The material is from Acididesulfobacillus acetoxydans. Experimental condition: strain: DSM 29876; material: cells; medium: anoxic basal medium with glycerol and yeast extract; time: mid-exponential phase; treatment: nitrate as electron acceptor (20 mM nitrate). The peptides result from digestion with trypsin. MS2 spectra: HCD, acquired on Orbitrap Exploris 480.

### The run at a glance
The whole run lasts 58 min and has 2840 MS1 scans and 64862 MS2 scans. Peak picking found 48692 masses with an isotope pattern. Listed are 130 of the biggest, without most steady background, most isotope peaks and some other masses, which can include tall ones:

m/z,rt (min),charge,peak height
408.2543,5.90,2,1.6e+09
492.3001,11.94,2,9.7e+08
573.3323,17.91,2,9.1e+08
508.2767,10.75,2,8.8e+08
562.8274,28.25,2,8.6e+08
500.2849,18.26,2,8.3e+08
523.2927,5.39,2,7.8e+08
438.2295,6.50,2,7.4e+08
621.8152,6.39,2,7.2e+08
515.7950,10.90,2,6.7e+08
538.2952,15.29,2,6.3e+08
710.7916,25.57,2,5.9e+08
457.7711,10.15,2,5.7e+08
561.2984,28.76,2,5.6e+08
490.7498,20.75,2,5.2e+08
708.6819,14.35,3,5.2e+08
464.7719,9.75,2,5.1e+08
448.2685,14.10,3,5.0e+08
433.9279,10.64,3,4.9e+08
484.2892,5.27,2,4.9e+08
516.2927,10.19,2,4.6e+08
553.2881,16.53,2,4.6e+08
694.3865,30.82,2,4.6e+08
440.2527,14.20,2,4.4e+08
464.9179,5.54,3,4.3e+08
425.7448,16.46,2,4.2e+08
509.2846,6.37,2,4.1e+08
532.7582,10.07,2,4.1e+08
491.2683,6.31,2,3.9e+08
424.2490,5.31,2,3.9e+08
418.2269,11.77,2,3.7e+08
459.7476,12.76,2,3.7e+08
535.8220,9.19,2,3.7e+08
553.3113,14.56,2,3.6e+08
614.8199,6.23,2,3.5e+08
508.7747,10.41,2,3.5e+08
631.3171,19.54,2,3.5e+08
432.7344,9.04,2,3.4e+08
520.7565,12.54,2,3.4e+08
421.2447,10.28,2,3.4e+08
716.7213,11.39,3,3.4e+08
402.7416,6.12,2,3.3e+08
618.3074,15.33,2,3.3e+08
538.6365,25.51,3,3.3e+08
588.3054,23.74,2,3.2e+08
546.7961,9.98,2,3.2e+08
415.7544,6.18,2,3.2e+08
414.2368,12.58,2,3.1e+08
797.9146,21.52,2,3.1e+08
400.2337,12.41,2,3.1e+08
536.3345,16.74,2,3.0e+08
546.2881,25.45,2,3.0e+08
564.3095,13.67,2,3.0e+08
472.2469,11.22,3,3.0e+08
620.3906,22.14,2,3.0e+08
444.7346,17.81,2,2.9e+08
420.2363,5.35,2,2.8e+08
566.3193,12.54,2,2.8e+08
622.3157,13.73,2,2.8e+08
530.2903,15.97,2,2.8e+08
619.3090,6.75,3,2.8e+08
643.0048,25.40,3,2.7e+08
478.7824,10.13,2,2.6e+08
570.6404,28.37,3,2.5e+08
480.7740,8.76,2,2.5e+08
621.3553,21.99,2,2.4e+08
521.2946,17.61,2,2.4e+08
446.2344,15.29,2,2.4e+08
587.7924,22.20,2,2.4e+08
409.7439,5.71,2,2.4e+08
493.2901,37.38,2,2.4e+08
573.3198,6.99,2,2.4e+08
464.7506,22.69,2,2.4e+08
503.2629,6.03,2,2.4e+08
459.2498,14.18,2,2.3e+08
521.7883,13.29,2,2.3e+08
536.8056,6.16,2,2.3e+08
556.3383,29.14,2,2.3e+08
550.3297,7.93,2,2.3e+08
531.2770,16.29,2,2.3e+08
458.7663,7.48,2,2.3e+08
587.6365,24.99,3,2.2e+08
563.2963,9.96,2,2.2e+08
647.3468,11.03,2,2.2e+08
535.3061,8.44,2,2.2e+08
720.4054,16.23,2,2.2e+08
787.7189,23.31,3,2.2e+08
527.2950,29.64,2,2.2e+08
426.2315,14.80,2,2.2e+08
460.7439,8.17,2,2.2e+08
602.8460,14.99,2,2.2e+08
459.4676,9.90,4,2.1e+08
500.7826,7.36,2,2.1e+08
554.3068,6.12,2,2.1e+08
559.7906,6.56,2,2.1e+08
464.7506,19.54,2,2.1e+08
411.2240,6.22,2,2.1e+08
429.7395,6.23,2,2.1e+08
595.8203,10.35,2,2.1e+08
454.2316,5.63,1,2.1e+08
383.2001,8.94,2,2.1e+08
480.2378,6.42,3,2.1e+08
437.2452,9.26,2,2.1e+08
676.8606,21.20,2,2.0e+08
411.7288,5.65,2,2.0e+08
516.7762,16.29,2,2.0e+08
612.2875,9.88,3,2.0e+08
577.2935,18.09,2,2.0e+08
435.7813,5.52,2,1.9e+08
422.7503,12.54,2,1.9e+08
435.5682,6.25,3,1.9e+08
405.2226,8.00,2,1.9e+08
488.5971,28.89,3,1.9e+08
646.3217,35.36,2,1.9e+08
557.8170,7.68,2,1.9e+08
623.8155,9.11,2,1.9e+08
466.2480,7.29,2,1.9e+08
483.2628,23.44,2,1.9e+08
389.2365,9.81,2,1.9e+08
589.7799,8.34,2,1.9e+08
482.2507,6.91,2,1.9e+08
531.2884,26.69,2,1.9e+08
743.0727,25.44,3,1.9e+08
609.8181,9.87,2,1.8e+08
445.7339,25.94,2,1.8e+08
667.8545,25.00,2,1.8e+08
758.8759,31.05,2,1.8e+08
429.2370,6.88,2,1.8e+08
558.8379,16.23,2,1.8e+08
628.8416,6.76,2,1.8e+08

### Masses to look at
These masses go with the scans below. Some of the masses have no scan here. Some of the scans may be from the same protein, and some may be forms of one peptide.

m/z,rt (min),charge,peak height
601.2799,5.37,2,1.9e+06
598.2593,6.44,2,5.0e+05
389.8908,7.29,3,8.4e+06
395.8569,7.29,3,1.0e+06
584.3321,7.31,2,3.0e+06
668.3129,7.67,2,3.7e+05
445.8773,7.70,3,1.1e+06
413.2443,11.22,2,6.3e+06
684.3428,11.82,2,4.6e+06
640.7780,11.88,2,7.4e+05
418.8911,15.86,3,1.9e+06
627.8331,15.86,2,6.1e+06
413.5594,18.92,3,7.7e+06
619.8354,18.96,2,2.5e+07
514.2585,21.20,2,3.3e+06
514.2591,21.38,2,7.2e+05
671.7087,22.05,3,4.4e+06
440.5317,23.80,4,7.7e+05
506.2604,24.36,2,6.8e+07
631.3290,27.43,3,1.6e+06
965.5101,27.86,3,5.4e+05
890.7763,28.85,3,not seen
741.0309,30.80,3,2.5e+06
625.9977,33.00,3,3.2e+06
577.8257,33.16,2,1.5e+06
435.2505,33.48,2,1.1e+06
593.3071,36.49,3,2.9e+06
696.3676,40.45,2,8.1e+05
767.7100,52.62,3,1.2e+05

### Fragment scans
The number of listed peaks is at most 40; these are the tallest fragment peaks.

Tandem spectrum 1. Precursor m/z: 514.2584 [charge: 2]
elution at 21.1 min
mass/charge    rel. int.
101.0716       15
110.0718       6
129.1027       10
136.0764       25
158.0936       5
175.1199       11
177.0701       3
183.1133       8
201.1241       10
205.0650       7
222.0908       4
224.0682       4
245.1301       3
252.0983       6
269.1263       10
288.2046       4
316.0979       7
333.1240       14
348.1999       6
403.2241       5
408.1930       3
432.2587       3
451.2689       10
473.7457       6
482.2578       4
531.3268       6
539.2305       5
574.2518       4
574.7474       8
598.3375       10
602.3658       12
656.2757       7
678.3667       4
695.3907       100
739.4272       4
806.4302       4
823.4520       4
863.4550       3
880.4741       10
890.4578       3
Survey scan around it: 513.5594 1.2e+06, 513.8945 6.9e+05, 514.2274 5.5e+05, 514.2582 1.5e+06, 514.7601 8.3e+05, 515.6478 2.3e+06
Ranked matches:
1. M[Oxidation]GQPFYLR: high
Source protein: Elongation factor G (DEACI_2069, A0A8S0VWZ4)
Fragment ions: y1+ (175.1199) | y2+ (288.2046) | y3+ (451.2689) | y4+ (598.3375) | y5+ (695.3907) | y5++ (348.1999) | y6+ (823.4520) | y7+ (880.4741) | b2+ (205.0650) | b3+ (333.1240) | y1-NH3+ (158.0936) | y5-NH3+ (678.3667) | y6-NH3+ (806.4302) | b3-CH4SO+ (269.1263) | b3-NH3+ (316.0979) | a2+ (177.0701) | p-CH4SO++ (482.2578) | internal-PF (245.1301) | internal-PFY (408.1930) | immonium Q (101.0716) | immonium Y (136.0764)

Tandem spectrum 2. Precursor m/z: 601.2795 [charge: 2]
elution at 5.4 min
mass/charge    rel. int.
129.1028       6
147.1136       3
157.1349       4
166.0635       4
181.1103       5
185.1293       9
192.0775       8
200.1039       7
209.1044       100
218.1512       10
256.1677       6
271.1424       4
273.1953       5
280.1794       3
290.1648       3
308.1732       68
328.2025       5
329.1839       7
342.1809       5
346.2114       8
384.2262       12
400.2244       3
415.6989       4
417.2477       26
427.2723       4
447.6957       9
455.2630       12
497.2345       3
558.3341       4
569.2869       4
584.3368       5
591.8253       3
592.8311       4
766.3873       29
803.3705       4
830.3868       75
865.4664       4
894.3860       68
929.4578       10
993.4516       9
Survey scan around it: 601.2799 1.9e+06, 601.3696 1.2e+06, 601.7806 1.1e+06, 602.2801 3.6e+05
Ranked matches:
1. AHVPQAEM[Oxidation]M[Oxidation]R: low
Source protein: Elongation factor G (DEACI_2069, A0A8S0VWZ4), if the peptide is right
Fragment ions: y7+ (894.3860) | y7++ (447.6957) | y8+ (993.4516) | y8++ (497.2345) | b2+ (209.1044) | b3+ (308.1732) | y7-CH4SO+ (830.3868) | y7-CH4SO++ (415.6989) | y8-CH4SO+ (929.4578) | b3-H2O+ (290.1648) | a2+ (181.1103) | a3+ (280.1794) | internal-QA (200.1039)

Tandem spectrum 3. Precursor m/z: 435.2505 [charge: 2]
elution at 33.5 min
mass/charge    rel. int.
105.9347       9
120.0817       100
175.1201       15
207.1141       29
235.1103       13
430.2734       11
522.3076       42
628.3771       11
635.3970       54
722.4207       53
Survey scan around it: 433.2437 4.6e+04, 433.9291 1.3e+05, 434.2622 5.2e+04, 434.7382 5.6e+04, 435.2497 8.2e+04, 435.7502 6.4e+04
Ranked matches:
1. FSLSFLR: high
Source protein: Elongation factor G (DEACI_2069, A0A8S0VWZ4)
Fragment ions: y1+ (175.1201) | y4+ (522.3076) | y5+ (635.3970) | y6+ (722.4207) | b2+ (235.1103) | a2+ (207.1141) | immonium F (120.0817)

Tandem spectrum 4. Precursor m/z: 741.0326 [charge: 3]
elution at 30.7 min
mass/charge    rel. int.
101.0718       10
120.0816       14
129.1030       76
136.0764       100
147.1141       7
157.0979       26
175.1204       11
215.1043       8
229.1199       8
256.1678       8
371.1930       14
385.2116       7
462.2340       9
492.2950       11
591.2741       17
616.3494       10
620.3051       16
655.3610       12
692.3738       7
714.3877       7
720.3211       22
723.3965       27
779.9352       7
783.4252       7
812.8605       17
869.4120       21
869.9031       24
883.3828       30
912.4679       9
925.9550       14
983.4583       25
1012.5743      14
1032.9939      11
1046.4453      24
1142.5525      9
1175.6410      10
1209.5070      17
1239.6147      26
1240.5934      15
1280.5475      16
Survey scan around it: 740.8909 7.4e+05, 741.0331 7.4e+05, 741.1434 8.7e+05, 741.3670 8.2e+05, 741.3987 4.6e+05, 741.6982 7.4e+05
Ranked matches:
1. GVVDILTDKAYYYEENGSGK: high
Source protein: Elongation factor G (DEACI_2069, A0A8S0VWZ4)
Fragment ions: y1+ (147.1141) | y5+ (462.2340) | y6+ (591.2741) | y7+ (720.3211) | y8+ (883.3828) | y9+ (1046.4453) | y10+ (1209.5070) | y11+ (1280.5475) | y14++ (812.8605) | y15++ (869.4120) | y16++ (925.9550) | y17++ (983.4583) | y18++ (1032.9939) | b2+ (157.0979) | b3+ (256.1678) | b4+ (371.1930) | b10+ (1012.5743) | b11+ (1175.6410) | a2+ (129.1030) | internal-VD (215.1043) | internal-DI (229.1199) | immonium Y (136.0764)

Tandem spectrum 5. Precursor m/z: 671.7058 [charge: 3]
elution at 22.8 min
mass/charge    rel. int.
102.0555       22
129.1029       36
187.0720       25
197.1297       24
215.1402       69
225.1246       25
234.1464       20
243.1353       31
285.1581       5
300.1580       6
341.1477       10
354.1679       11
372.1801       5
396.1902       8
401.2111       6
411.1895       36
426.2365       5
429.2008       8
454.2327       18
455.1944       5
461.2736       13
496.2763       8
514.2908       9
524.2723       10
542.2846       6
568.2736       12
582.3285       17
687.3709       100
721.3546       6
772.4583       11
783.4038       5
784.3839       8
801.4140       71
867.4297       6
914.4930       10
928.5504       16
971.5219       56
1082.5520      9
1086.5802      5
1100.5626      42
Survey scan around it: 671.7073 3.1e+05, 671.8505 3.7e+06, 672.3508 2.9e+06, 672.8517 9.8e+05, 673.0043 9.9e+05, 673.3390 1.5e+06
Ranked matches:
1. GKTQENVQTVGVGDIAVVAK: low
Source protein: Elongation factor G (DEACI_2069, A0A8S0VWZ4), if the peptide is right
Fragment ions: y8+ (772.4583) | y10+ (928.5504) | y18++ (914.4930) | y1-H2O+ (129.1029) | b8-H2O+ (867.4297) | immonium E (102.0555)
Probably mixed in: ELEGLNPENLKS (2+, m/z 671.85): y2+ (234.1464) | b2+ (243.1353) | b4+ (429.2008) | y4+ (461.2736) | b5+ (542.2846) | y6+ (687.3709) | y7+ (801.4140) | y9+ (971.5219) | y10+ (1100.5626)

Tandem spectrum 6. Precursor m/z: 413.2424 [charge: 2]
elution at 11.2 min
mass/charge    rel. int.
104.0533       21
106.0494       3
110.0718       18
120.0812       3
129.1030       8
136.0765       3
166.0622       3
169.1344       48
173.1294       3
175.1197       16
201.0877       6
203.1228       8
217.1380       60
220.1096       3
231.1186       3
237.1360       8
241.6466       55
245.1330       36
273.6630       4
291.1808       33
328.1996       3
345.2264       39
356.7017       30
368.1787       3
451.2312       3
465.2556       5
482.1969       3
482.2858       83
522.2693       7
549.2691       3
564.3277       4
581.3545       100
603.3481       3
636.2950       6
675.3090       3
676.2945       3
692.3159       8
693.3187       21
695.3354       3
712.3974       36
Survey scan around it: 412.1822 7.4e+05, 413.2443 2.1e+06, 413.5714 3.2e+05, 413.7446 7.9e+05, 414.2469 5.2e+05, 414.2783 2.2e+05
Ranked matches:
1. LMVHGLR: high
Source protein: Aminotransferase (DEACI_1965, A0A8S0VXT4)
Fragment ions: y1+ (175.1197) | y3+ (345.2264) | y4+ (482.2858) | y4++ (241.6466) | y5+ (581.3545) | y5++ (291.1808) | y6+ (712.3974) | y6++ (356.7017) | b2+ (245.1330) | y3-NH3+ (328.1996) | y4-NH3+ (465.2556) | y5-NH3+ (564.3277) | a2+ (217.1380) | internal-MV-CO (203.1228) | internal-MV (231.1186) | internal-VH (237.1360) | internal-MVH (368.1787) | immonium M (104.0533) | immonium H (110.0718)

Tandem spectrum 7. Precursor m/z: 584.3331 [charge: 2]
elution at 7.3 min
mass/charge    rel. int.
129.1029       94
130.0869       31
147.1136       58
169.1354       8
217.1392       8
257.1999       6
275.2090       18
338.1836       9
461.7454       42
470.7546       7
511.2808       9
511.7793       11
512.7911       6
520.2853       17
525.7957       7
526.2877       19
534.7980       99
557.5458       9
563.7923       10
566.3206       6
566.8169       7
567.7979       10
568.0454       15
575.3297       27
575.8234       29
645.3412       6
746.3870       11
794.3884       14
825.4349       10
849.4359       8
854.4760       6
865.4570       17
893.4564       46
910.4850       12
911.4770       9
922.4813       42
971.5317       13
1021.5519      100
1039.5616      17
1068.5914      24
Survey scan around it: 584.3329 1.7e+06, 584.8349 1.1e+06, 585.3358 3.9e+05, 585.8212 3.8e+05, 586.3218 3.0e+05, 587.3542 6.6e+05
Ranked matches:
1. VPYRETFKK: high
Source protein: Elongation factor G (DEACI_2069, A0A8S0VWZ4)
Fragment ions: y1+ (147.1136) | y2+ (275.2090) | y7+ (971.5317) | y8+ (1068.5914) | y8++ (534.7980) | b5+ (645.3412) | b6+ (746.3870) | b7+ (893.4564) | b8+ (1021.5519) | b8++ (511.2808) | y1-H2O+ (129.1029) | y1-NH3+ (130.0869) | y2-H2O+ (257.1999) | y8-H2O++ (525.7957) | y8-NH3++ (526.2877) | a2+ (169.1354) | a7+ (865.4570) | p-H2O++ (575.3297) | p-NH3++ (575.8234) | internal-PYRETF (794.3884) | b8++ 13C (511.7793)

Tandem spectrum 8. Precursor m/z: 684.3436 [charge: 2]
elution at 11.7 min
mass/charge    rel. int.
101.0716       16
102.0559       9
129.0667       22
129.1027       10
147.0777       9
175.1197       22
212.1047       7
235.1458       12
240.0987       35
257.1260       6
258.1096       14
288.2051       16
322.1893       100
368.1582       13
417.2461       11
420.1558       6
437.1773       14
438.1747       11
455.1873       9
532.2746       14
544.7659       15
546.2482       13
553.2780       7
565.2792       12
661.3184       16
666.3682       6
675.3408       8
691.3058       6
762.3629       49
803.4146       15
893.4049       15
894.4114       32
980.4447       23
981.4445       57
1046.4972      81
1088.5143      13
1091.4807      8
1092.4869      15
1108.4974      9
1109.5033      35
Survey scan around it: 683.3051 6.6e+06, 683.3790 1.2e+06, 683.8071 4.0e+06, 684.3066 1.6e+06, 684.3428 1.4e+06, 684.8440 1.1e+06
Ranked matches:
1. YVPTRADQDFR: fairly high
Source protein: Aminotransferase (DEACI_1965, A0A8S0VXT4)
Fragment ions: y1+ (175.1197) | y2+ (322.1893) | y4+ (565.2792) | y9++ (553.2780) | b7+ (803.4146) | b9+ (1046.4972) | y9-NH3+ (1088.5143) | y9-NH3++ (544.7659) | a2+ (235.1458) | p-H2O++ (675.3408) | immonium Q (101.0716)
Probably mixed in: EQQSMTEDEIR (2+, m/z 683.31): b2+ (258.1096) | y2+ (288.2051) | y3+ (417.2461) | y4+ (532.2746) | y5+ (661.3184) | y7+ (893.4049) | y8+ (980.4447) | y9+ (1108.4974)

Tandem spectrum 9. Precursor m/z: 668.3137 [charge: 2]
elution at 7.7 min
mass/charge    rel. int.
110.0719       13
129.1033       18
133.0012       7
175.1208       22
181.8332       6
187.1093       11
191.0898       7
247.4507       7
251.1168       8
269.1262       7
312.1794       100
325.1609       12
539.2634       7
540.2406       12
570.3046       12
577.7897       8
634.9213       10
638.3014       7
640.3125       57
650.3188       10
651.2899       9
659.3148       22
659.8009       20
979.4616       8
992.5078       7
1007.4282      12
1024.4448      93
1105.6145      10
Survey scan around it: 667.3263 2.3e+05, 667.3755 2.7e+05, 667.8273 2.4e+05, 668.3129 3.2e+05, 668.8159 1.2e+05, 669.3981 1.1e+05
Ranked matches:
1. REMVETYDHR: low
Source protein: Aminotransferase (DEACI_1965, A0A8S0VXT4), if the peptide is right
Fragment ions: y1+ (175.1208) | y2+ (312.1794) | b8+ (1024.4448) | b2-NH3+ (269.1262) | b8-NH3+ (1007.4282) | p-H2O++ (659.3148) | p-NH3++ (659.8009) | immonium H (110.0719)

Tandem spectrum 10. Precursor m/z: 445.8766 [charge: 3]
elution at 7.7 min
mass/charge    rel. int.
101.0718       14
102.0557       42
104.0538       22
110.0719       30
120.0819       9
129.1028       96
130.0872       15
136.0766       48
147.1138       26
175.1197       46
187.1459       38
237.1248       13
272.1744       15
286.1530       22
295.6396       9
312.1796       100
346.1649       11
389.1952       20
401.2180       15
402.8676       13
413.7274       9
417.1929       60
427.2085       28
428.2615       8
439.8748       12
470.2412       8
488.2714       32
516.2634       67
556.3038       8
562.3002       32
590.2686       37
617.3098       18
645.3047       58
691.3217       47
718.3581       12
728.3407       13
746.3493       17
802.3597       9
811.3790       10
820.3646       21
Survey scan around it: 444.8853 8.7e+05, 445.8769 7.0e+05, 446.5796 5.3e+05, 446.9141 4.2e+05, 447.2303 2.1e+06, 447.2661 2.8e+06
Ranked matches:
1. REMVETYDHR: high
Source protein: Aminotransferase (DEACI_1965, A0A8S0VXT4)
Fragment ions: y1+ (175.1197) | y2+ (312.1796) | y3+ (427.2085) | y4+ (590.2686) | y4++ (295.6396) | y5+ (691.3217) | y5++ (346.1649) | y6+ (820.3646) | b2+ (286.1530) | b3+ (417.1929) | b4+ (516.2634) | b5+ (645.3047) | b6+ (746.3493) | y6-H2O+ (802.3597) | b6-H2O+ (728.3407) | a3+ (389.1952) | a4+ (488.2714) | a5+ (617.3098) | a6+ (718.3581) | p-H2O+++ (439.8748) | immonium E (102.0557) | immonium M (104.0538) | immonium H (110.0719) | immonium Y (136.0766)

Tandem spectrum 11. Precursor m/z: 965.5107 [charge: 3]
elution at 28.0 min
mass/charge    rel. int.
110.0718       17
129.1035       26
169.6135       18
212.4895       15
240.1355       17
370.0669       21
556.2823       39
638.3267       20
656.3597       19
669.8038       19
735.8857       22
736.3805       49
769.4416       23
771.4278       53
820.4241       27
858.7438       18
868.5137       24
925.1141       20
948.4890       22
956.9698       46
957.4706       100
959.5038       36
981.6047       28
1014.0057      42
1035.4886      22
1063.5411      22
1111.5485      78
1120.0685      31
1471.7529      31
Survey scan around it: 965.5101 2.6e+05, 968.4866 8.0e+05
Ranked matches: no peptide assigned

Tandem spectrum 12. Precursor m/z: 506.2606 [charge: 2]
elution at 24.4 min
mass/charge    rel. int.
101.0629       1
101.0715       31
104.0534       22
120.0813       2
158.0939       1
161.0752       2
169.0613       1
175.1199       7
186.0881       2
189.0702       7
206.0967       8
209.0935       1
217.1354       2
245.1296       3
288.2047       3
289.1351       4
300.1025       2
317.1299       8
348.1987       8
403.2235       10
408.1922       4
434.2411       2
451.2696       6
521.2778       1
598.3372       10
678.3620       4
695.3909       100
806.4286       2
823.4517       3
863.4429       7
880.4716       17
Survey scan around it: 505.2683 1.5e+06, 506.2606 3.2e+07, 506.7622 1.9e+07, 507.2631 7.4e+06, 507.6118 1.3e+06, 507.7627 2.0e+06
Compared with scan 1, the neutral mass is about 16.00 Da lighter. The peaks in common include that scan's y1+, y2+, y3+, y4+, y5+, y5++, y6+ and y7+. Shifted by that mass: scan 1's b2+ to 189.0702, b3+ to 317.1299.
Ranked matches:
1. MGQPFYLR: high
Source protein: Elongation factor G (DEACI_2069, A0A8S0VWZ4)
Fragment ions: y1+ (175.1199) | y2+ (288.2047) | y3+ (451.2696) | y4+ (598.3372) | y5+ (695.3909) | y5++ (348.1987) | y6+ (823.4517) | y7+ (880.4716) | b2+ (189.0702) | b3+ (317.1299) | y1-NH3+ (158.0939) | y3-NH3+ (434.2411) | y5-NH3+ (678.3620) | y6-NH3+ (806.4286) | y7-NH3+ (863.4429) | b3-NH3+ (300.1025) | a2+ (161.0752) | a3+ (289.1351) | internal-GQ (186.0881) | internal-PF-CO (217.1354) | internal-PF (245.1296) | internal-PFY (408.1922) | internal-PFYL (521.2778) | immonium Q (101.0715) | immonium M (104.0534) | immonium F (120.0813)

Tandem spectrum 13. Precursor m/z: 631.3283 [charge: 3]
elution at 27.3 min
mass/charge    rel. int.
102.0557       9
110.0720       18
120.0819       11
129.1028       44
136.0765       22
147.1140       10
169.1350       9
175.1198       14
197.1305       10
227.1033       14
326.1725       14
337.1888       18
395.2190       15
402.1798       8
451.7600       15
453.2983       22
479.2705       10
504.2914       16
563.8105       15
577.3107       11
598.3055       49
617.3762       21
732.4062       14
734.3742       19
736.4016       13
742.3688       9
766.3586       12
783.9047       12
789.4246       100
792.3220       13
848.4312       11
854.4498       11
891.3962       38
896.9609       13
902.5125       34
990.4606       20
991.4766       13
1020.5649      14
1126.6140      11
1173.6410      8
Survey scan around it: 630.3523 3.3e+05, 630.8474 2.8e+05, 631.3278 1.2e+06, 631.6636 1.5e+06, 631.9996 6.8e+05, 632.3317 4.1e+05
Ranked matches:
1. VPEVFM[Oxidation]GDVIGDLNSKR: high
Source protein: Elongation factor G (DEACI_2069, A0A8S0VWZ4)
Fragment ions: y1+ (175.1198) | y4+ (504.2914) | y5+ (617.3762) | y6+ (732.4062) | y7+ (789.4246) | y7++ (395.2190) | y8+ (902.5125) | y8++ (451.7600) | y11+ (1173.6410) | y13++ (734.3742) | y14++ (783.9047) | y15++ (848.4312) | y16++ (896.9609) | y16+++ (598.3055) | b2+ (197.1305) | b3+ (326.1725) | b8+ (891.3962) | b9+ (990.4606) | a2+ (169.1350) | internal-PE (227.1033) | immonium E (102.0557) | immonium F (120.0819)

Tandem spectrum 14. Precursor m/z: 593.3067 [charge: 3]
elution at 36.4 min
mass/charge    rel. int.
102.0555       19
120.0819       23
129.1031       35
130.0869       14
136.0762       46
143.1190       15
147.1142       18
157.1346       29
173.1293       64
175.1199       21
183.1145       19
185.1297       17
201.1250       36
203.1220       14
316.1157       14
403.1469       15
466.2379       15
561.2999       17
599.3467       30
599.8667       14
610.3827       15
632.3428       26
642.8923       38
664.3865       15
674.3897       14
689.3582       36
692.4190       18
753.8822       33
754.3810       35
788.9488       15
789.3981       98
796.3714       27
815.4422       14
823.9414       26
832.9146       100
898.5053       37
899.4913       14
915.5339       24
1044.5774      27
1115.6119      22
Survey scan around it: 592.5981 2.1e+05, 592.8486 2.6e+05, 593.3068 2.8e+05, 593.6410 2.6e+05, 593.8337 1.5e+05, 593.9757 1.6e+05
Ranked matches:
1. LSAEDFAEQLLREEK: high
Source protein: Aminotransferase (DEACI_1965, A0A8S0VXT4)
Fragment ions: y1+ (147.1142) | y4+ (561.2999) | y5+ (674.3897) | y7+ (915.5339) | y8+ (1044.5774) | y9+ (1115.6119) | y11++ (689.3582) | y12++ (753.8822) | y13++ (789.3981) | y14++ (832.9146) | b2+ (201.1250) | y1-H2O+ (129.1031) | y1-NH3+ (130.0869) | y7-NH3+ (898.5053) | b2-H2O+ (183.1145) | a2+ (173.1293) | internal-AED (316.1157) | internal-SAED (403.1469) | immonium E (102.0555) | immonium F (120.0819) | y12++ 13C (754.3810)

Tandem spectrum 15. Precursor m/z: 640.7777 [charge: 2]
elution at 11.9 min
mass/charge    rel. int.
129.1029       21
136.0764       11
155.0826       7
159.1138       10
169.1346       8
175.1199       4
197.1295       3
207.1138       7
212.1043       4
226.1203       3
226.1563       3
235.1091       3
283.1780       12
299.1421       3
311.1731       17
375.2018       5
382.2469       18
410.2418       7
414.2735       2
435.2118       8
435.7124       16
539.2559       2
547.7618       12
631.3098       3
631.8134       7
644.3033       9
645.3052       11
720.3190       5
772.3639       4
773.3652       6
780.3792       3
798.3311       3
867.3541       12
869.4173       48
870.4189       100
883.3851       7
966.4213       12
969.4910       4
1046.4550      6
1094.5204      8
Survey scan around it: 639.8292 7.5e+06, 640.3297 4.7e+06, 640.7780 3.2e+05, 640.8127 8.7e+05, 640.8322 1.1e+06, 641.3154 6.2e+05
Relative to scan 4, the neutral mass is about 940.54 Da lighter. Shared peaks include scan 4's y7+, y8+ and y9+. Moved by the same mass: that scan's b11+ to 235.1091 (b2+ here).
Ranked matches:
1. AYYYEENGSGK: fairly high
Source protein: Elongation factor G (DEACI_2069, A0A8S0VWZ4)
Fragment ions: y7+ (720.3190) | y8+ (883.3851) | y9+ (1046.4550) | b2+ (235.1091) | y1-H2O+ (129.1029) | a2+ (207.1138) | immonium Y (136.0764)
Probably mixed in: VGGPVPGAPGDAER (2+, m/z 639.83): y1+ (175.1199) | b4+ (311.1731) | y3+ (375.2018) | b5+ (410.2418) | y6+ (644.3033) | y8+ (772.3639) | y9+ (869.4173)

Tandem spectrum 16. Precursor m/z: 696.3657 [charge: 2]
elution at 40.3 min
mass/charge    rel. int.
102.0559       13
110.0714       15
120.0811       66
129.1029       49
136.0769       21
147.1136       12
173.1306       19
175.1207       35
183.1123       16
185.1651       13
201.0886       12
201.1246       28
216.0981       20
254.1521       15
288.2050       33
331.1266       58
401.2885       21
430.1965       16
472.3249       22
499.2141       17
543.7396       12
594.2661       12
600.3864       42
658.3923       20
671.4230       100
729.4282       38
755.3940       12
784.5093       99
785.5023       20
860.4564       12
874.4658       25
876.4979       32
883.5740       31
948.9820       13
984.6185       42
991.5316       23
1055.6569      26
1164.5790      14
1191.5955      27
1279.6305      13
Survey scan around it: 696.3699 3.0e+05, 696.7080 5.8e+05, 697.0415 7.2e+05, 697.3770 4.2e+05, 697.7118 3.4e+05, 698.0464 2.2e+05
Against scan 14, this peptide measures about 386.18 Da lighter. The peaks in common include scan 14's b2+. Moved by the same mass: scan 14's y4+ to 175.1207 (y1+ here), y5+ to 288.2050 (y2+ here), y8+ to 658.3923 (y5+ here), y9+ to 729.4282 (y6+ here).
Ranked matches:
1. LSAEDFAEQLLR: high
Source protein: Aminotransferase (DEACI_1965, A0A8S0VXT4)
Fragment ions: y1+ (175.1207) | y2+ (288.2050) | y3+ (401.2885) | y5+ (658.3923) | y6+ (729.4282) | y7+ (876.4979) | y8+ (991.5316) | y10+ (1191.5955) | b2+ (201.1246) | b2-H2O+ (183.1123) | b3-H2O+ (254.1521) | a2+ (173.1306) | immonium E (102.0559) | immonium F (120.0811)
Probably mixed in: TNDVAGDGTTTATVLAQAIIR (3+, m/z 696.71): b2+ (216.0981) | b3+ (331.1266) | b4+ (430.1965) | y4+ (472.3249) | y5+ (600.3864) | y6+ (671.4230) | y7+ (784.5093) | y8+ (883.5740) | y10+ (1055.6569)

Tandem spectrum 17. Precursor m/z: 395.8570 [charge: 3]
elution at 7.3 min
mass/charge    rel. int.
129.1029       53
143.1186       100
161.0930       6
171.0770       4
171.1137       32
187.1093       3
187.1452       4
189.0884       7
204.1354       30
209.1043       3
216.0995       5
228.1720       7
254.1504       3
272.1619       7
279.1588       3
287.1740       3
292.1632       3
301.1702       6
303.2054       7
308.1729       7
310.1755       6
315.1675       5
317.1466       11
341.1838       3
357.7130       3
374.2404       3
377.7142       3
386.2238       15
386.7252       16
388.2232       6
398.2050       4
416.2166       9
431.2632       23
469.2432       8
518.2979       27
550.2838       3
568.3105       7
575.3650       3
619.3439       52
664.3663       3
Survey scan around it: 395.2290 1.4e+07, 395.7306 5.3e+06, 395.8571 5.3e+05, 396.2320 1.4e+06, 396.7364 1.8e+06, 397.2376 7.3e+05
Ranked matches:
1. AHVPQAEM[Oxidation]MR: very low
2. AHVPQAEMM[Oxidation]R: very low
Same sequence; the site is what is uncertain.
Source protein: Elongation factor G (DEACI_2069, A0A8S0VWZ4), if the peptide is right
Fragment ions, assuming the first: b2+ (209.1043) | b3+ (308.1729)

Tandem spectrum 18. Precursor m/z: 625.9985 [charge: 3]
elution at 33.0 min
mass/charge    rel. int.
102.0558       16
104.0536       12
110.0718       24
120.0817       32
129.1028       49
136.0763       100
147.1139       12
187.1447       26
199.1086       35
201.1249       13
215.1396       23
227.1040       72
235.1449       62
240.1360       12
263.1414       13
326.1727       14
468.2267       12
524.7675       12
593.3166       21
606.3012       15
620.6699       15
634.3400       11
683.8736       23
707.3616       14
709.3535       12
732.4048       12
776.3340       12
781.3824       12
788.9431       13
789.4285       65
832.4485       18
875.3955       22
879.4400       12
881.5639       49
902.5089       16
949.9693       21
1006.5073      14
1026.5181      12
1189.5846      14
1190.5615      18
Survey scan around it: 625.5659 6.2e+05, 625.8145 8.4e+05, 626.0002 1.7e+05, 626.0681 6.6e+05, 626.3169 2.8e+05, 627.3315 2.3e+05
Compared with scan 13, the neutral mass is about 15.99 Da lighter. Recurring here: that scan's b3+, y6+, y7+ and y8+. Moved by the same mass: scan 13's b8+ to 875.3955.
Ranked matches:
1. VPEVFMGDVIGDLNSKR: fairly high
Source protein: Elongation factor G (DEACI_2069, A0A8S0VWZ4)
Fragment ions: y6+ (732.4048) | y7+ (789.4285) | y8+ (902.5089) | b3+ (326.1727) | b8+ (875.3955) | immonium E (102.0558) | immonium M (104.0536) | immonium F (120.0817)

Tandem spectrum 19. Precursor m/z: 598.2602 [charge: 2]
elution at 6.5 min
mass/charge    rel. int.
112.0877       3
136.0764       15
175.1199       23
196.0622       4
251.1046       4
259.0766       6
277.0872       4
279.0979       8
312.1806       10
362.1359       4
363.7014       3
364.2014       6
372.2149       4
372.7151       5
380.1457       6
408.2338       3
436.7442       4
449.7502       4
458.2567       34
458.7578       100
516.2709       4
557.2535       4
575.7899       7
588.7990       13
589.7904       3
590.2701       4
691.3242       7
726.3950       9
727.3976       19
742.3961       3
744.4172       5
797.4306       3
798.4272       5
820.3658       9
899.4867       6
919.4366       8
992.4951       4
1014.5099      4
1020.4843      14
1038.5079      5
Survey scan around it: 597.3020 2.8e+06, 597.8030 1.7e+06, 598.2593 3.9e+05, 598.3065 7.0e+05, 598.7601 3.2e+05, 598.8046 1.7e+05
Compared with scan 10, the neutral mass is about 140.10 Da lighter. Recurring here: that scan's y1+, y2+, y4+, y5+ and y6+. Moved by the same mass: scan 10's b3+ to 277.0872 (b2+ here).
Ranked matches:
1. EM[Oxidation]VETYDHR: high
Source protein: Aminotransferase (DEACI_1965, A0A8S0VXT4)
Fragment ions: y1+ (175.1199) | y2+ (312.1806) | y4+ (590.2701) | y5+ (691.3242) | y6+ (820.3658) | y7+ (919.4366) | b2+ (277.0872) | b2-H2O+ (259.0766) | internal-TYD-H2O (362.1359) | internal-TYD (380.1457) | immonium R-NH3 (112.0877) | immonium Y (136.0764)

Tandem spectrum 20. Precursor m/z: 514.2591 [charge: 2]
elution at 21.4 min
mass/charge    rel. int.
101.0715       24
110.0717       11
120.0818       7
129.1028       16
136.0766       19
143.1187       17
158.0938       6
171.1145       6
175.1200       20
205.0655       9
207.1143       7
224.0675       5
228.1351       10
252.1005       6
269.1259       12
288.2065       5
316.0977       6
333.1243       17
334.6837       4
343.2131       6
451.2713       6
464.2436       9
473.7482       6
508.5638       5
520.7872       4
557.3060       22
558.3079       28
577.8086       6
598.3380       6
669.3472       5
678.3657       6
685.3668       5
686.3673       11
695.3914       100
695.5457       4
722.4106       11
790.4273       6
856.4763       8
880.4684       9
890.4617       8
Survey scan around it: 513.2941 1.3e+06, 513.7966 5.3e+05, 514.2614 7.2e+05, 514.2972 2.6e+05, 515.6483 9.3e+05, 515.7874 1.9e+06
The same precursor as scan 1 and at about the same time. Shared peaks include that scan's b2+, b3+, y1+, y2+, y3+, y4+, y5+ and y7+.
Ranked matches:
1. M[Oxidation]GQPFYLR: high
Source protein: Elongation factor G (DEACI_2069, A0A8S0VWZ4)
Fragment ions: y1+ (175.1200) | y2+ (288.2065) | y3+ (451.2713) | y4+ (598.3380) | y5+ (695.3914) | y7+ (880.4684) | b2+ (205.0655) | b3+ (333.1243) | y1-NH3+ (158.0938) | y5-NH3+ (678.3657) | b3-CH4SO+ (269.1259) | b3-NH3+ (316.0977) | immonium Q (101.0715) | immonium F (120.0818) | immonium Y (136.0766)

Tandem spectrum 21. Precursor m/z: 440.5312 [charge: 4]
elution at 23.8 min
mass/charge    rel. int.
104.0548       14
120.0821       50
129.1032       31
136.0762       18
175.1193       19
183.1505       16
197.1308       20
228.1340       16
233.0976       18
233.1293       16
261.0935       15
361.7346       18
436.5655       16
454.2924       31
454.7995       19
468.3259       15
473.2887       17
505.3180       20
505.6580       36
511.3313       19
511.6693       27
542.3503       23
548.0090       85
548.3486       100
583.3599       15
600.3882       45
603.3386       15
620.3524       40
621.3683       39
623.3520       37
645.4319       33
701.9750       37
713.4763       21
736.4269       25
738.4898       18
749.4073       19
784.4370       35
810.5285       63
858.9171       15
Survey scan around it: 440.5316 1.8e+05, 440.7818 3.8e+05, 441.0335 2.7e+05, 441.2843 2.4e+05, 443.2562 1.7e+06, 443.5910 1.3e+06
Ranked matches:
1. VQEIIRIPPITRVPK: high
Source protein: CheW-like domain protein (DEACI_0274, A0A8S0WHX1)
Fragment ions: y5+ (600.3882) | y6+ (713.4763) | y7+ (810.5285) | y8++ (454.2924) | y11++ (645.4319) | y12++ (701.9750) | y12+++ (468.3259) | y13+++ (511.3313) | b2+ (228.1340) | y1-H2O+ (129.1032) | y5-NH3+ (583.3599) | y13+++ 13C (511.6693)

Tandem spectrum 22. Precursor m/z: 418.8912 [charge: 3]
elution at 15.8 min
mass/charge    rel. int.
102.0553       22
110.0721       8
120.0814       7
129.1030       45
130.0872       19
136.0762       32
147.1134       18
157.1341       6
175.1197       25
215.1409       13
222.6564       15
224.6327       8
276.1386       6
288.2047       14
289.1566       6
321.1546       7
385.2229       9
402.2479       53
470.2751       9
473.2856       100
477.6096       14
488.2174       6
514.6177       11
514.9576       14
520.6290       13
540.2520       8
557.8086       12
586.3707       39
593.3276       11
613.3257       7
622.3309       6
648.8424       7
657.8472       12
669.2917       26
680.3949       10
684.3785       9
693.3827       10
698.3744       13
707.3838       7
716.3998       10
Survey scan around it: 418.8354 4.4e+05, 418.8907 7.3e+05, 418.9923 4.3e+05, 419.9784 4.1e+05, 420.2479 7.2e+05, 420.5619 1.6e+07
Ranked matches:
1. M[Oxidation]KTYELANLR: high
Source protein: Elongation factor G (DEACI_2069, A0A8S0VWZ4)
Fragment ions: y1+ (175.1197) | y2+ (288.2047) | y3+ (402.2479) | y4+ (473.2856) | y5+ (586.3707) | b2+ (276.1386) | b4+ (540.2520) | b5+ (669.2917) | y3-NH3+ (385.2229) | immonium E (102.0553) | immonium Y (136.0762)

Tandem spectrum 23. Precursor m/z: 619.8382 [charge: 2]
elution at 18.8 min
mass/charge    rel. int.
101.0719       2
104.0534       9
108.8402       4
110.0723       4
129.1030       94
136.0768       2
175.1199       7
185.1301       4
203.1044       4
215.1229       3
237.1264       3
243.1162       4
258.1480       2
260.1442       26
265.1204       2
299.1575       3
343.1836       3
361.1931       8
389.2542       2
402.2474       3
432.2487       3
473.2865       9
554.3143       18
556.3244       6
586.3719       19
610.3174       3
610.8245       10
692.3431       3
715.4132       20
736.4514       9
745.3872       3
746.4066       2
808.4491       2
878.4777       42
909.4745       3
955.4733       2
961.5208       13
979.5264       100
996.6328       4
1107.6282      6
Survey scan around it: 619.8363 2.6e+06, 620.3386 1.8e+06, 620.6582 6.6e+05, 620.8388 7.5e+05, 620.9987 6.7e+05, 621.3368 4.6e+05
Relative to scan 22, this peptide measures about 15.99 Da lighter. The peaks in common include scan 22's y1+, y3+, y4+ and y5+. Shifted by that mass: scan 22's b2+ to 260.1442.
Ranked matches:
1. MKTYELANLR: high
Source protein: Elongation factor G (DEACI_2069, A0A8S0VWZ4)
Fragment ions: y1+ (175.1199) | y3+ (402.2474) | y4+ (473.2865) | y5+ (586.3719) | y6+ (715.4132) | y7+ (878.4777) | y8+ (979.5264) | y9+ (1107.6282) | y9++ (554.3143) | b2+ (260.1442) | b3+ (361.1931) | y8-H2O+ (961.5208) | b2-NH3+ (243.1162) | b3-H2O+ (343.1836) | p-H2O++ (610.8245) | internal-LA (185.1301) | internal-TY-CO (237.1264) | internal-TY (265.1204) | immonium M (104.0534) | immonium Y (136.0768)

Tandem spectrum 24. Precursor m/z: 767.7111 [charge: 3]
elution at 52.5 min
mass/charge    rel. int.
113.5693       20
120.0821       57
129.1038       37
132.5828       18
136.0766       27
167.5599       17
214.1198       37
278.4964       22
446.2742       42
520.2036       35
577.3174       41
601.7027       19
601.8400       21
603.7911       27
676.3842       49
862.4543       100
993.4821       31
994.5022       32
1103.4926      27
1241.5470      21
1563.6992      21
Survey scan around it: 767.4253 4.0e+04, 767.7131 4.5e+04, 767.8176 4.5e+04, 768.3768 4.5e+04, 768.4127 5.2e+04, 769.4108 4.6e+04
Ranked matches:
1. VNVLDTPGYSDFMGEVMSALR: fairly high
Source protein: Elongation factor G (DEACI_2069, A0A8S0VWZ4)
Fragment ions: y4+ (446.2742) | y5+ (577.3174) | y6+ (676.3842) | y8+ (862.4543) | y9+ (993.4821) | b2+ (214.1198) | internal-PGYSD (520.2036) | immonium F (120.0821) | immonium Y (136.0766)

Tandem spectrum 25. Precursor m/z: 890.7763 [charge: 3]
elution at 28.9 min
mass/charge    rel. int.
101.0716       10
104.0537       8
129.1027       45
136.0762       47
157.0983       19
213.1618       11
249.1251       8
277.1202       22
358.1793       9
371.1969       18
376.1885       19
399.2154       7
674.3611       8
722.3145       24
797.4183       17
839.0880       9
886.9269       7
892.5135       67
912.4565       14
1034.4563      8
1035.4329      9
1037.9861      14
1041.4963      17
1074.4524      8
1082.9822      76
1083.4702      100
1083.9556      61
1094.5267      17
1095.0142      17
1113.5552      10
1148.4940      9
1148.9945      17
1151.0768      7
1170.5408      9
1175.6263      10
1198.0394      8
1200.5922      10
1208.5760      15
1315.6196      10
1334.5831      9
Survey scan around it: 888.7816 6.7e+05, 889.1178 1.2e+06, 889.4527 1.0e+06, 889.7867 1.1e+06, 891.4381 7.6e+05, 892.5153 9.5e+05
Relative to scan 4, this peptide measures about 449.23 Da heavier. Shared peaks include scan 4's b2+, b4+ and b11+.
Ranked matches:
1. GVVDILTDKAYYYEENGSGKYTGK: low
Source protein: Elongation factor G (DEACI_2069, A0A8S0VWZ4), if the peptide is right
Fragment ions: y8+ (797.4183) | y8++ (399.2154) | b2+ (157.0983) | b4+ (371.1969) | b11+ (1175.6263) | b19++ (1037.9861) | a2+ (129.1027) | immonium Y (136.0762)

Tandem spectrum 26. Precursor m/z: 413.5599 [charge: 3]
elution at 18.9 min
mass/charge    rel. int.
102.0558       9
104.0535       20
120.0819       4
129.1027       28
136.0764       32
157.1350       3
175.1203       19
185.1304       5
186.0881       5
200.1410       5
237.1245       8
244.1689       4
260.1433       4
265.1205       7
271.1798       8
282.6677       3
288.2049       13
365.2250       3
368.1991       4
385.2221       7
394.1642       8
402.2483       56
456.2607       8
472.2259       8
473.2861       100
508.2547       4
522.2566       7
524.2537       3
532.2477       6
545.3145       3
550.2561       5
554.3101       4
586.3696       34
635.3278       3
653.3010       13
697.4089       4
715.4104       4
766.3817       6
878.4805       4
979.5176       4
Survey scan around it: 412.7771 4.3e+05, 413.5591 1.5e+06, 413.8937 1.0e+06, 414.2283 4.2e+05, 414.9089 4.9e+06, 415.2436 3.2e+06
Same neutral mass as scan 23, at another charge and at about the same time. Recurring here: scan 23's y1+, y3+, y4+, y5+, y6+, y7+, y8+ and y9++.
Ranked matches:
1. MKTYELANLR: high
Source protein: Elongation factor G (DEACI_2069, A0A8S0VWZ4)
Fragment ions: y1+ (175.1203) | y2+ (288.2049) | y3+ (402.2483) | y4+ (473.2861) | y5+ (586.3696) | y6+ (715.4104) | y7+ (878.4805) | y8+ (979.5176) | y9++ (554.3101) | b2+ (260.1433) | b4+ (524.2537) | b5+ (653.3010) | b6+ (766.3817) | y2-NH3+ (271.1798) | y3-NH3+ (385.2221) | y4-NH3+ (456.2607) | y6-H2O+ (697.4089) | y9-H2O++ (545.3145) | internal-LA-CO (157.1350) | internal-LA (185.1304) | internal-AN (186.0881) | internal-TY-CO (237.1245) | internal-TY (265.1205) | internal-TYE (394.1642) | internal-KTYE (522.2566) | immonium E (102.0558) | immonium M (104.0535) | immonium Y (136.0764)

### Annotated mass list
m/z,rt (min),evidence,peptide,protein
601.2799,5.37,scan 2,AHVPQAEM[Oxidation]M[Oxidation]R (uncertain),"Elongation factor G (A0A8S0VWZ4), if the peptide is right"
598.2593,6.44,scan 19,EM[Oxidation]VETYDHR,Aminotransferase (A0A8S0VXT4)
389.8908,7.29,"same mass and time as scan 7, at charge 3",VPYRETFKK,Elongation factor G (A0A8S0VWZ4)
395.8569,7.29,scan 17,AHVPQAEM[Oxidation]MR (only a guess),"Elongation factor G (A0A8S0VWZ4), if the peptide is right"
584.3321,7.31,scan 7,VPYRETFKK,Elongation factor G (A0A8S0VWZ4)
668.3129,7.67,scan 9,REMVETYDHR (uncertain),"Aminotransferase (A0A8S0VXT4), if the peptide is right"
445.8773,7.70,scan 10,REMVETYDHR,Aminotransferase (A0A8S0VXT4)
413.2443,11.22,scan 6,LMVHGLR,Aminotransferase (A0A8S0VXT4)
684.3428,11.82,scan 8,YVPTRADQDFR,Aminotransferase (A0A8S0VXT4)
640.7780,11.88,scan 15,AYYYEENGSGK,Elongation factor G (A0A8S0VWZ4)
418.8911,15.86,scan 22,M[Oxidation]KTYELANLR,Elongation factor G (A0A8S0VWZ4)
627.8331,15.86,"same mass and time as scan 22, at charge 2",M[Oxidation]KTYELANLR,Elongation factor G (A0A8S0VWZ4)
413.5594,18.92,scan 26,MKTYELANLR,Elongation factor G (A0A8S0VWZ4)
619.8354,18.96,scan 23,MKTYELANLR,Elongation factor G (A0A8S0VWZ4)
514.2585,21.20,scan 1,M[Oxidation]GQPFYLR,Elongation factor G (A0A8S0VWZ4)
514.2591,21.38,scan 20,M[Oxidation]GQPFYLR,Elongation factor G (A0A8S0VWZ4)
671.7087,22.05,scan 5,GKTQENVQTVGVGDIAVVAK (uncertain),"Elongation factor G (A0A8S0VWZ4), if the peptide is right"
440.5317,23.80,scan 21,VQEIIRIPPITRVPK,CheW-like domain protein (A0A8S0WHX1)
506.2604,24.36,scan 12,MGQPFYLR,Elongation factor G (A0A8S0VWZ4)
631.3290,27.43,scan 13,VPEVFM[Oxidation]GDVIGDLNSKR,Elongation factor G (A0A8S0VWZ4)
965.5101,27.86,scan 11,unknown,-
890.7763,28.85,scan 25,GVVDILTDKAYYYEENGSGKYTGK (uncertain),"Elongation factor G (A0A8S0VWZ4), if the peptide is right"
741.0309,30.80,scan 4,GVVDILTDKAYYYEENGSGK,Elongation factor G (A0A8S0VWZ4)
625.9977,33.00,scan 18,VPEVFMGDVIGDLNSKR,Elongation factor G (A0A8S0VWZ4)
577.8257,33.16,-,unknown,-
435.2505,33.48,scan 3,FSLSFLR,Elongation factor G (A0A8S0VWZ4)
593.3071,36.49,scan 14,LSAEDFAEQLLREEK,Aminotransferase (A0A8S0VXT4)
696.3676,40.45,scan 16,LSAEDFAEQLLR,Aminotransferase (A0A8S0VXT4)
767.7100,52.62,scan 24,VNVLDTPGYSDFMGEVMSALR,Elongation factor G (A0A8S0VWZ4)

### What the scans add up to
- Scans 1, 3, 4, 7, 12, 13, 15, 18, 20, 22, 23, 24 and 26: 8 peptides of Elongation factor G (DEACI_2069, A0A8S0VWZ4). These scans cover residues 1-10, 76-96, 174-193, 330-337, 458-466, 588-604 and 645-651 of its 673 residues. Scans 2, 5, 17 and 25 may belong here too.
- Scans 6, 8, 10, 14, 16 and 19: 6 peptides of Aminotransferase (DEACI_1965, A0A8S0VXT4). These scans cover residues 139-149, 287-296, 299-305 and 329-343 of its 386 residues. Scan 9 may belong here too.